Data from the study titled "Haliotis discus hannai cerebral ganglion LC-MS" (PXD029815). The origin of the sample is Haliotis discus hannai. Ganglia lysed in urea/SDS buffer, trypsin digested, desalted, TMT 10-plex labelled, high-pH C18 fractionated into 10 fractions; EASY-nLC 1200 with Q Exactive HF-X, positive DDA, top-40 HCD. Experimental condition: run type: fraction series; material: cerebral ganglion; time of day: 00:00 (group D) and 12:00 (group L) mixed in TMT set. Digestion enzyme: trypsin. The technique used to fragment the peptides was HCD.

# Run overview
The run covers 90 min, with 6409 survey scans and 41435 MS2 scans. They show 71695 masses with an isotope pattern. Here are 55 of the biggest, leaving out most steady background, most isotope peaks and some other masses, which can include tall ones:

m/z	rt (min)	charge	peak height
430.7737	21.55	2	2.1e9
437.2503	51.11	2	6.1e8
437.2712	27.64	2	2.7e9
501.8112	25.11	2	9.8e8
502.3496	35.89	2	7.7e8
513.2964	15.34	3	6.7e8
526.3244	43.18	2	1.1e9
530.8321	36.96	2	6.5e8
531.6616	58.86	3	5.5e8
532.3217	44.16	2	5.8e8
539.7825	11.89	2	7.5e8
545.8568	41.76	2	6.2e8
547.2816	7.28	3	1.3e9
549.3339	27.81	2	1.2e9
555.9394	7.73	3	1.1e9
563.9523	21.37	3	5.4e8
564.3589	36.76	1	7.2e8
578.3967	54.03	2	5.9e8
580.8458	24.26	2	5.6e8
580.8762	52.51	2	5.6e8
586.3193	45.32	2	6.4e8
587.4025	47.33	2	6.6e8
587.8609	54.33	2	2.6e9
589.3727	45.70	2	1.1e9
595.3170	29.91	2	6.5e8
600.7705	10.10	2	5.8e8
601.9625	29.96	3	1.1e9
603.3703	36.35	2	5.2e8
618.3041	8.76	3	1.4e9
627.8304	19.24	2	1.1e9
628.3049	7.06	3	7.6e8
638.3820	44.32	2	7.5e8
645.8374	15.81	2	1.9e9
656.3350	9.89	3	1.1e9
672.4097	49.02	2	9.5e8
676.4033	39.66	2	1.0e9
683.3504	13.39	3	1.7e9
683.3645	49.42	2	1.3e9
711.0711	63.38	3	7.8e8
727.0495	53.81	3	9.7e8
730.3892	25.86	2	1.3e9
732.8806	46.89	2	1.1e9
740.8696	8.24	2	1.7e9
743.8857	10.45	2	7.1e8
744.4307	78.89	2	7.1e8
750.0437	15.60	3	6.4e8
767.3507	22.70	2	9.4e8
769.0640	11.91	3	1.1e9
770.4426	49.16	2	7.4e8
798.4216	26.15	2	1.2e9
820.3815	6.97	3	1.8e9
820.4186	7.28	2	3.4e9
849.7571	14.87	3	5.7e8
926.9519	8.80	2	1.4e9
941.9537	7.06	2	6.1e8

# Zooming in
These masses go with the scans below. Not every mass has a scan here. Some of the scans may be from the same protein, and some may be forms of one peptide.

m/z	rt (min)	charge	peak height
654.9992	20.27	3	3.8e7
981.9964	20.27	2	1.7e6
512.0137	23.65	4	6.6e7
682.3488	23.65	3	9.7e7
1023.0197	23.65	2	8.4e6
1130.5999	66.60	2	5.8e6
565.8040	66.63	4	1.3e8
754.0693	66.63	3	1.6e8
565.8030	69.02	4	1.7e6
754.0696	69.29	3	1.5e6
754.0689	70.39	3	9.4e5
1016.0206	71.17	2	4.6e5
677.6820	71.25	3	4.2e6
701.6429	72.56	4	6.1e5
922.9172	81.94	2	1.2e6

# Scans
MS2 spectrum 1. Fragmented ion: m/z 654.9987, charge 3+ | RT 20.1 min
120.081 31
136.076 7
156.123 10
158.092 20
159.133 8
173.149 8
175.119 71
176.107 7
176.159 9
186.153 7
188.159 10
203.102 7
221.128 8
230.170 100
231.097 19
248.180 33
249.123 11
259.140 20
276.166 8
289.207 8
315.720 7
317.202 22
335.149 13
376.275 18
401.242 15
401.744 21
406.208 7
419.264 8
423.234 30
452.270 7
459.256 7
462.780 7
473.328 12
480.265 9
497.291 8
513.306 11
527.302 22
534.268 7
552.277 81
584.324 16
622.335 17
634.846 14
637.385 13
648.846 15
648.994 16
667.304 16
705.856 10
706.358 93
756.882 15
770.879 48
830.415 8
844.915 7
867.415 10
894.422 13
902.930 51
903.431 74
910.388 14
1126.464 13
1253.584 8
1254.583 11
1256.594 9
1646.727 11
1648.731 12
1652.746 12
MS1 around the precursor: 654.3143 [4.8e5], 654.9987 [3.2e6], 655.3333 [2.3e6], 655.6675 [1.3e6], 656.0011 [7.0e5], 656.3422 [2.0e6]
Ions assigned:
175.12: y1 +R
276.17: y2 +T
423.23: y3 +F
552.28: y4 +E
667.30: y5 +D
910.39: y7 +NE
1126.46: y9 +SE
317.20: b1 +[TMT6plex]-S
480.27: b2 +Y
419.26: b3^2+ +K[TMT6plex]
462.78: b4^2+ +S
527.30: b5^2+ +E
584.32: b6^2+ +N
648.85: b7^2+ +E
706.36: b8^2+ +D
770.88: b9^2+ +E
158.09: y1-NH3
259.14: y2-NH3
406.21: y3-NH3
534.27: y4-H2O
289.21: a1
452.27: a2
648.99: p-H2O^3+
221.13: int(FT-CO)
249.12: int(FT)
120.08: immonium F
136.08: immonium Y
230.17: cleaved tag
Rank 1: [TMT6plex]-SYK[TMT6plex]SENEDEFTR (prob. 0.99)
Protein: Hemocyanin type 1 (A0A7R6RYX0, Haliotis discus)

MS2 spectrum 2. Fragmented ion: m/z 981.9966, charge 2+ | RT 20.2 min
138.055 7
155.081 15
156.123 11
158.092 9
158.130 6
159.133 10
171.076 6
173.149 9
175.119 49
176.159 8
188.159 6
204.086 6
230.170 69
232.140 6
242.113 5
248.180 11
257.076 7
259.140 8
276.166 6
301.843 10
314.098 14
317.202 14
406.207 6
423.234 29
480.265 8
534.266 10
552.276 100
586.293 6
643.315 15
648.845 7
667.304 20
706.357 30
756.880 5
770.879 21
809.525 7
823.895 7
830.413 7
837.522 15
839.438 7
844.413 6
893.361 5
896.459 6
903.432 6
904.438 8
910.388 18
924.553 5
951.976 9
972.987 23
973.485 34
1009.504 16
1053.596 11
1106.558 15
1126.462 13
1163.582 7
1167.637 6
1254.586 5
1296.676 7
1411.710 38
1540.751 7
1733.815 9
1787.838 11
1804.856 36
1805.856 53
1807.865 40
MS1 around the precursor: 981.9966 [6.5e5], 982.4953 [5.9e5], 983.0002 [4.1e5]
The same neutral mass as scan 1, in a different charge state and at about the same time. Recurring here: scan 1's b9^2+, y1, y2, y3, y4, y5, y7 and y9.
Ions assigned:
175.12: y1 +R
276.17: y2 +T
423.23: y3 +F
552.28: y4 +E
667.30: y5 +D
910.39: y7 +NE
1126.46: y9 +SE
823.90: y11^2+ +YK[TMT6plex]
317.20: b1 +[TMT6plex]-S
480.27: b2 +Y
837.52: b3 +K[TMT6plex]
924.55: b4 +S
1053.60: b5 +E
1167.64: b6 +N
1296.68: b7 +E
648.85: b7^2+
1411.71: b8 +D
706.36: b8^2+
1540.75: b9 +E
770.88: b9^2+
844.41: b10^2+ +F
158.09: y1-NH3
259.14: y2-NH3
406.21: y3-NH3
534.27: y4-H2O
893.36: y7-NH3
809.53: a3
972.99: p-H2O^2+
973.49: p-NH3^2+
230.17: cleaved tag
Rank 1: [TMT6plex]-SYK[TMT6plex]SENEDEFTR (prob. 0.99)
Protein: Hemocyanin type 1 (A0A7R6RYX0, Haliotis discus)

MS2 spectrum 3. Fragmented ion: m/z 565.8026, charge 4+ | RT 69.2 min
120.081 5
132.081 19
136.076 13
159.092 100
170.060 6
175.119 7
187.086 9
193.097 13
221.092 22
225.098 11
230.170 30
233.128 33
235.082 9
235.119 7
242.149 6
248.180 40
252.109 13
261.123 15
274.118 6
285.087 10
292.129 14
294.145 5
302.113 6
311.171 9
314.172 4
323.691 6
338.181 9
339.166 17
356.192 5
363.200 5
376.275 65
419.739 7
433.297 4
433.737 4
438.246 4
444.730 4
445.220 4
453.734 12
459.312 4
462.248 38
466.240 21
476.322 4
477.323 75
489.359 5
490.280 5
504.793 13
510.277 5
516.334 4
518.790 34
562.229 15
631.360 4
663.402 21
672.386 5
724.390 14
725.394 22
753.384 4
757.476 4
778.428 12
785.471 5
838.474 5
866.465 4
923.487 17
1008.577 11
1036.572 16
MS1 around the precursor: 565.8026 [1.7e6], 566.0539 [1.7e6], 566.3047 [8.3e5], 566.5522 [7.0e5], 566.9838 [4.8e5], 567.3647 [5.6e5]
Ions assigned:
376.28: y1 +K[TMT6plex]
477.32: y2 +T
663.40: y3 +W
778.43: y4 +D
753.38: b5
866.47: b6 +I
433.74: b6^2+
923.49: b7 +G
462.25: b7^2+
1036.57: b8 +I
518.79: b8^2+
459.31: y2-H2O
323.69: y3-NH3^2+
453.73: b7-NH3^2+
510.28: b8-NH3^2+
838.47: a6
1008.58: a8
233.13: int(PY-CO)
242.15: int(QI)
261.12: int(PY)
274.12: int(WD-CO)
302.11: int(WD)
562.23: int(PYWD)
136.08: immonium Y
159.09: immonium W
230.17: cleaved tag
Rank 1: [TMT6plex]-NHGSQIGIPYWDWTK[TMT6plex] (prob. 0.99)
Protein: Hemocyanin type 1 (A0A7R6RYX0, Haliotis discus)

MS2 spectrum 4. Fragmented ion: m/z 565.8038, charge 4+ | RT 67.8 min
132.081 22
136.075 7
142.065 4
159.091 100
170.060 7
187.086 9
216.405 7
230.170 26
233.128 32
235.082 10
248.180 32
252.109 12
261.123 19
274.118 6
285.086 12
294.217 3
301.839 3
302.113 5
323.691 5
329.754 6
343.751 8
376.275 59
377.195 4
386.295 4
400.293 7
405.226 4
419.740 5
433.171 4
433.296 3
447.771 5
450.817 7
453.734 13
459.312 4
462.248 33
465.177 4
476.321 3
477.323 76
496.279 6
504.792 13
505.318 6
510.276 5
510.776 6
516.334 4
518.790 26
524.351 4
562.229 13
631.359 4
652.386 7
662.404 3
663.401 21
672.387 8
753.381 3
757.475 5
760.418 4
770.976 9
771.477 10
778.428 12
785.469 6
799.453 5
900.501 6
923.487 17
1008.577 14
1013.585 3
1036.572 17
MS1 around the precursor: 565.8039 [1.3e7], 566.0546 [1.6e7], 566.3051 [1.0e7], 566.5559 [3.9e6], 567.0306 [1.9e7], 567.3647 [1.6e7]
Same precursor as scan 3. Shared peaks include that scan's b7, b7^2+, b8, b8^2+, y1, y2, y3 and y4.
Ions assigned:
376.28: y1 +K[TMT6plex]
477.32: y2 +T
663.40: y3 +W
778.43: y4 +D
753.38: b5
377.20: b5^2+
923.49: b7 +IG
462.25: b7^2+
1036.57: b8 +I
518.79: b8^2+
459.31: y2-H2O
323.69: y3-NH3^2+
760.42: y4-H2O
453.73: b7-NH3^2+
510.28: b8-NH3^2+
1008.58: a8
233.13: int(PY-CO)
261.12: int(PY)
274.12: int(WD-CO)
302.11: int(WD)
465.18: int(YWD)
562.23: int(PYWD)
136.08: immonium Y
159.09: immonium W
230.17: cleaved tag
510.78: b8-NH3^2+ isotope
Rank 1: [TMT6plex]-NHGSQIGIPYWDWTK[TMT6plex] (prob. 0.99)
Protein: Hemocyanin type 1 (A0A7R6RYX0, Haliotis discus)

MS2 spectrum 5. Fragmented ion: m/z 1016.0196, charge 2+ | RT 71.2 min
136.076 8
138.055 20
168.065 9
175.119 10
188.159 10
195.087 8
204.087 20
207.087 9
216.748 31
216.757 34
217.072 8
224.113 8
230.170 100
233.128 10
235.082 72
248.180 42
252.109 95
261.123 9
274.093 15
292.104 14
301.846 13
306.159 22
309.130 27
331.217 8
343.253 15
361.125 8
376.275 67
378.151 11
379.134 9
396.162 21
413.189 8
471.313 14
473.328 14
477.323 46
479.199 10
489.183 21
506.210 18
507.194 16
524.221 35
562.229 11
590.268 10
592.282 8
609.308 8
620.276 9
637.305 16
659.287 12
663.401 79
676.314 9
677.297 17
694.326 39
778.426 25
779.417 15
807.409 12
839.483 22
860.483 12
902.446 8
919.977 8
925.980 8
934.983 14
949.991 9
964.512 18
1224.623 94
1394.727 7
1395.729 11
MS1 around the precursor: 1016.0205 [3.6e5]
Against scan 3, the neutral mass is about 229.16 Da lighter. Recurring here: scan 3's y1, y2, y3 and y4. Moved by the same mass: scan 3's b5 to 524.22, b6 to 637.31, b7 to 694.33, b8 to 807.41.
Ions assigned:
376.28: y1 +K[TMT6plex]
477.32: y2 +T
663.40: y3 +W
778.43: y4 +D
964.51: y5 +W
1224.62: y7 +PY
1394.73: y9 +GI
252.11: b2 +NH
309.13: b3 +G
396.16: b4 +S
524.22: b5 +Q
637.31: b6 +I
694.33: b7 +G
807.41: b8 +I
949.99: y14-H2O^2+
235.08: b2-NH3
292.10: b3-NH3
378.15: b4-H2O
379.13: b4-NH3
506.21: b5-H2O
507.19: b5-NH3
620.28: b6-NH3
676.31: b7-H2O
677.30: b7-NH3
224.11: a2
609.31: a6
779.42: a8
195.09: int(HG)
233.13: int(PY-CO)
261.12: int(PY)
562.23: int(PYWD)
136.08: immonium Y
230.17: cleaved tag
1395.73: y9 isotope
Rank 1: NHGSQIGIPYWDWTK[TMT6plex] (prob. 0.99)
Protein: Hemocyanin type 1 (A0A7R6RYX0, Haliotis discus)

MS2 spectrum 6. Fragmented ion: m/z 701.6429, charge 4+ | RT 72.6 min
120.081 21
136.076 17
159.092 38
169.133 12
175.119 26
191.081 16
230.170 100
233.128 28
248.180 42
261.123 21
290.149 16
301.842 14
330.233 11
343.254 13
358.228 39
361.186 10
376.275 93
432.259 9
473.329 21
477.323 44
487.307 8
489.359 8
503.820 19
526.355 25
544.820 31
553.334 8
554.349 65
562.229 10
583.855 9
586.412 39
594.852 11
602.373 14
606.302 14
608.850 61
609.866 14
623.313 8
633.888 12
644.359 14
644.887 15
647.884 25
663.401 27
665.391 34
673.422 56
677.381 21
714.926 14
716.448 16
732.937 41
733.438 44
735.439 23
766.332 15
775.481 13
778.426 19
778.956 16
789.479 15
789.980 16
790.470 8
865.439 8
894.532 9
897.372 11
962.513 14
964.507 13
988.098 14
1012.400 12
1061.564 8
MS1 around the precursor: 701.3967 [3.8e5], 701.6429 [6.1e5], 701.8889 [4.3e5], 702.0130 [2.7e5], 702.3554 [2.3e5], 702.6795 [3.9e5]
Ions assigned:
376.28: y1 +K[TMT6plex]
477.32: y2 +T
663.40: y3 +W
778.43: y4 +D
964.51: y5 +W
583.86: b7^2+
647.88: b8^2+ +Q
432.26: b8^3+
732.94: b10^2+ +IG
789.48: b11^2+ +I
562.23: int(PYWD)
136.08: immonium Y
159.09: immonium W
230.17: cleaved tag
733.44: b10^2+ isotope
789.98: b11^2+ isotope
Rank 1: [TMT6plex]-ALK[TMT6plex]NHGSQIGIPYWDWTK[TMT6plex] at M+2 (prob. 0.85) / none of these (prob. 0.15)
Protein: Hemocyanin type 1 (A0A7R6RYX0, Haliotis discus)

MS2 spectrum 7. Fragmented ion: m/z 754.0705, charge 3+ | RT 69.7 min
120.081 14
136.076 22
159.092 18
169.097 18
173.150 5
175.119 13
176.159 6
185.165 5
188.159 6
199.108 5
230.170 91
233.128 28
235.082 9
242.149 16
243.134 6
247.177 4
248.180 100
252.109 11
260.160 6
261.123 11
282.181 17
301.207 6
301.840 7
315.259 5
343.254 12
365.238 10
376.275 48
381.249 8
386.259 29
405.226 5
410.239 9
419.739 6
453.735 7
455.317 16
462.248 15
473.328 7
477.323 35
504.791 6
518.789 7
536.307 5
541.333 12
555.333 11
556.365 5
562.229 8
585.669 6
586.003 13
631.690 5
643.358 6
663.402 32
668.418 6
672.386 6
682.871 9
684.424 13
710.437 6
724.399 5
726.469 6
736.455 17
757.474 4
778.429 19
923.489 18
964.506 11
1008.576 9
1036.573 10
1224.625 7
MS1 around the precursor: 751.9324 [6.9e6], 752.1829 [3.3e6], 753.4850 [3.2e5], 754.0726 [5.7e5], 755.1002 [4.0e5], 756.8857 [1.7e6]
The same neutral mass as scan 4, at another charge, but 2 min later. Recurring here: scan 4's b7, b7^2+, b8, b8^2+, y1, y2, y3 and y4.
Ions assigned:
376.28: y1 +K[TMT6plex]
477.32: y2 +T
663.40: y3 +W
778.43: y4 +D
964.51: y5 +W
1224.63: y7 +PY
923.49: b7
462.25: b7^2+
1036.57: b8 +I
518.79: b8^2+
453.74: b7-NH3^2+
1008.58: a8
381.25: int(IGIP)
562.23: int(PYWD)
136.08: immonium Y
159.09: immonium W
230.17: cleaved tag
Rank 1: [TMT6plex]-NHGSQIGIPYWDWTK[TMT6plex] (prob. 0.99)
Protein: Hemocyanin type 1 (A0A7R6RYX0, Haliotis discus)

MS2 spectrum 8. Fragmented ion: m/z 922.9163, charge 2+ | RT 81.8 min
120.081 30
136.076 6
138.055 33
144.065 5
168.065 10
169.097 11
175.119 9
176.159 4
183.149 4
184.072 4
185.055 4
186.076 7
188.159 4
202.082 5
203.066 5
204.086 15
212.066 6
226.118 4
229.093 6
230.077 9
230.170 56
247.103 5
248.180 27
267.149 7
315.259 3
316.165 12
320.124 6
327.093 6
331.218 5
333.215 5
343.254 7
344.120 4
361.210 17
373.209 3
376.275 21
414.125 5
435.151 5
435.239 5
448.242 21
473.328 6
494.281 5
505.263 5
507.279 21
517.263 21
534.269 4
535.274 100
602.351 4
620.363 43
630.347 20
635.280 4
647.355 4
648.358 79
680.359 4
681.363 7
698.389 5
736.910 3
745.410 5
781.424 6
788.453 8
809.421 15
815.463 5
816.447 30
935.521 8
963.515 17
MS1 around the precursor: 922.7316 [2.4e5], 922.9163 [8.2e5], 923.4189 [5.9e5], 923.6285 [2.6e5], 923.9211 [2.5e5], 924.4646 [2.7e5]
Ions assigned:
247.10: y2 +NN
361.21: b1 +[TMT6plex]-M
448.24: b2 +S
535.27: b3 +S
648.36: b4 +I
745.41: b5 +P
816.45: b6 +A
963.52: b7 +F
229.09: y2-H2O
230.08: y2-NH3
344.12: y3-NH3
517.26: b3-H2O
630.35: b4-H2O
333.22: a1
507.28: a3
620.36: a4
788.45: a6
935.52: a7
169.10: int(PA)
184.07: int(SN-H2O)
185.06: int(DS-H2O)
202.08: int(SN)
203.07: int(DS)
316.17: int(PAF)
320.12: int(FGD)
435.15: int(FGDD)
635.28: int(PAFFGD)
120.08: immonium F
230.17: cleaved tag
Rank 1: [TMT6plex]-MSSIPAFFGDDSNNN (prob. 0.99)
Protein: Hemocyanin type 1 (A0A7R6RYX0, Haliotis discus)

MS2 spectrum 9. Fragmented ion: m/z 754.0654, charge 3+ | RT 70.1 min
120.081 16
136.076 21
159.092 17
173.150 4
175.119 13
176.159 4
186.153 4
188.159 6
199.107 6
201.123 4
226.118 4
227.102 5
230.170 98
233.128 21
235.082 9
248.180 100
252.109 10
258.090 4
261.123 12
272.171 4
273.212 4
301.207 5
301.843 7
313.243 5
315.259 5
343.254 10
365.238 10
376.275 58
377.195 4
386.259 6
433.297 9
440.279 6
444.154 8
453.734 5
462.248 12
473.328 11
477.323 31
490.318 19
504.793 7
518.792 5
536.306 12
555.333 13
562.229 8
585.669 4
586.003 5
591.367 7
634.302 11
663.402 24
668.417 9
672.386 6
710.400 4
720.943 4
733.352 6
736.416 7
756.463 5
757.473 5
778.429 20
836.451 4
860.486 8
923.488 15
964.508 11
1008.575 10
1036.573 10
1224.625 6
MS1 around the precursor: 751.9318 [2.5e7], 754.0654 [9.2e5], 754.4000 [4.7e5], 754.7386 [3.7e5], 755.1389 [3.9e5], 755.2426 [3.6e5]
The same neutral mass as scan 3, in a different charge state. The peaks in common include scan 3's b7, b7^2+, b8, b8^2+, y1, y2, y3 and y4.
Ions assigned:
376.28: y1 +K[TMT6plex]
477.32: y2 +T
663.40: y3 +W
778.43: y4 +D
964.51: y5 +W
1224.63: y7 +PY
377.20: b5^2+
923.49: b7 +IG
462.25: b7^2+
1036.57: b8 +I
518.79: b8^2+
453.73: b7-NH3^2+
1008.58: a8
562.23: int(PYWD)
136.08: immonium Y
159.09: immonium W
230.17: cleaved tag
Rank 1: [TMT6plex]-NHGSQIGIPYWDWTK[TMT6plex] (prob. 0.99)
Protein: Hemocyanin type 1 (A0A7R6RYX0, Haliotis discus)

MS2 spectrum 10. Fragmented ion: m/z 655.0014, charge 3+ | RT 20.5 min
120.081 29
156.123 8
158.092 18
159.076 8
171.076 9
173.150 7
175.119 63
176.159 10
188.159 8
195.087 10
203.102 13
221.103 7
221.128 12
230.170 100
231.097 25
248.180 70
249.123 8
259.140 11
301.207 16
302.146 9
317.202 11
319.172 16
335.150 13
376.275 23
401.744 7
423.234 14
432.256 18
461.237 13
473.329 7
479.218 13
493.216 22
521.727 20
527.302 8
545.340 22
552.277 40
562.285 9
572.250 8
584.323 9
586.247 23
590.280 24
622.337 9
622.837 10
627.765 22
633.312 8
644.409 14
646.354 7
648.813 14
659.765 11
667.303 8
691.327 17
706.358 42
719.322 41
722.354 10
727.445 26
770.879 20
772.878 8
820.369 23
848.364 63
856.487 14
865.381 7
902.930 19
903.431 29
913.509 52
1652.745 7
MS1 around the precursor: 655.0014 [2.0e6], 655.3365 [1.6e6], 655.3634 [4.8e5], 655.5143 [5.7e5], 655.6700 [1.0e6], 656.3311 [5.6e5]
The same neutral mass as scan 2, in a different charge state and at about the same time. Recurring here: scan 2's b1, b8^2+, b9^2+, y1, y3, y4 and y5.
Ions assigned:
175.12: y1 +R
423.23: y3 +FT
552.28: y4 +E
667.30: y5 +D
317.20: b1 +[TMT6plex]-S
527.30: b5^2+
584.32: b6^2+ +N
706.36: b8^2+ +ED
770.88: b9^2+ +E
158.09: y1-NH3
259.14: y2-NH3
120.08: immonium F
230.17: cleaved tag
Rank 1: [TMT6plex]-SYK[TMT6plex]SENEDEFTR (prob. 0.99)
Protein: Hemocyanin type 1 (A0A7R6RYX0, Haliotis discus)

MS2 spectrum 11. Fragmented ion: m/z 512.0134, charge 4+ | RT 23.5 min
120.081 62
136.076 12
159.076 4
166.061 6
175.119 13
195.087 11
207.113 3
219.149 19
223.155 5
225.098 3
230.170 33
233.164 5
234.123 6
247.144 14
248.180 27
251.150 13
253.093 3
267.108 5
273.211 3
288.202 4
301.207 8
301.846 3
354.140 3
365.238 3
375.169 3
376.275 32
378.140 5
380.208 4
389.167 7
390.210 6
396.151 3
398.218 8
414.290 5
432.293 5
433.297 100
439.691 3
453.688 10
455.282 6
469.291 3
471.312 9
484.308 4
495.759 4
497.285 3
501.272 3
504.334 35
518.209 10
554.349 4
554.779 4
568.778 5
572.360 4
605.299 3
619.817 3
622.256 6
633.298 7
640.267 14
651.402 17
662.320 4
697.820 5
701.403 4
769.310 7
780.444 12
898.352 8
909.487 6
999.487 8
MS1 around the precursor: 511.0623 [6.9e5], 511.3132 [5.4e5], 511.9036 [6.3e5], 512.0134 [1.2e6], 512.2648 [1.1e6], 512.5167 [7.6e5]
Ions assigned:
376.28: y1 +K[TMT6plex]
433.30: y2 +G
504.33: y3 +A
651.40: y4 +F
780.44: y5 +E
909.49: y6 +E
247.14: b2 +VF
497.29: b4 +IH
999.49: b10
568.78: b11^2+ +H
633.30: b12^2+ +E
697.82: b13^2+ +E
219.15: a2
469.29: a4
159.08: int(GT)
195.09: int(HG)
223.16: int(IH-CO)
225.10: int(DH-CO)
251.15: int(IH)
253.09: int(DH)
267.11: int(HE)
354.14: int(TDH)
378.14: int(HEE-H2O)
396.15: int(HEE)
398.22: int(FIH)
120.08: immonium F
230.17: cleaved tag
Rank 1: VFIHGTGATDHEEFAGK[TMT6plex] (prob. 0.99)
Protein: Hemocyanin type 1 (A0A7R6RYX0, Haliotis discus)

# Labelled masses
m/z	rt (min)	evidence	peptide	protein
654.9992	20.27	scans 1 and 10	[TMT6plex]-SYK[TMT6plex]SENEDEFTR	Hemocyanin type 1 (A0A7R6RYX0)
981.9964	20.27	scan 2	[TMT6plex]-SYK[TMT6plex]SENEDEFTR	Hemocyanin type 1 (A0A7R6RYX0)
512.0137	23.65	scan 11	VFIHGTGATDHEEFAGK[TMT6plex]	Hemocyanin type 1 (A0A7R6RYX0)
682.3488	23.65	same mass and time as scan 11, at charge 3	VFIHGTGATDHEEFAGK[TMT6plex]	Hemocyanin type 1 (A0A7R6RYX0)
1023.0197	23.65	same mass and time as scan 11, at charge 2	VFIHGTGATDHEEFAGK[TMT6plex]	Hemocyanin type 1 (A0A7R6RYX0)
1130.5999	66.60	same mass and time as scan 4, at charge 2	[TMT6plex]-NHGSQIGIPYWDWTK[TMT6plex]	Hemocyanin type 1 (A0A7R6RYX0)
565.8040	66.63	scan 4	[TMT6plex]-NHGSQIGIPYWDWTK[TMT6plex]	Hemocyanin type 1 (A0A7R6RYX0)
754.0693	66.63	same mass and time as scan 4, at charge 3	[TMT6plex]-NHGSQIGIPYWDWTK[TMT6plex]	Hemocyanin type 1 (A0A7R6RYX0)
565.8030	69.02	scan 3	[TMT6plex]-NHGSQIGIPYWDWTK[TMT6plex]	Hemocyanin type 1 (A0A7R6RYX0)
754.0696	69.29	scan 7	[TMT6plex]-NHGSQIGIPYWDWTK[TMT6plex]	Hemocyanin type 1 (A0A7R6RYX0)
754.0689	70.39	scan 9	[TMT6plex]-NHGSQIGIPYWDWTK[TMT6plex]	Hemocyanin type 1 (A0A7R6RYX0)
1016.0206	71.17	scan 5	NHGSQIGIPYWDWTK[TMT6plex]	Hemocyanin type 1 (A0A7R6RYX0)
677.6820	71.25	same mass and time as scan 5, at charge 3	NHGSQIGIPYWDWTK[TMT6plex]	Hemocyanin type 1 (A0A7R6RYX0)
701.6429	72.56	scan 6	[TMT6plex]-ALK[TMT6plex]NHGSQIGIPYWDWTK[TMT6plex] at M+2	Hemocyanin type 1 (A0A7R6RYX0)
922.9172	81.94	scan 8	[TMT6plex]-MSSIPAFFGDDSNNN	Hemocyanin type 1 (A0A7R6RYX0)

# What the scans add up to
- Scans 1, 2, 3, 4, 5, 6, 7, 8, 9, 10 and 11: 5 peptides of Hemocyanin type 1 (A0A7R6RYX0, Haliotis discus). These scans cover residues 3007-3024, 3026-3040, 3168-3179 and 3240-3256 of its 3420 residues.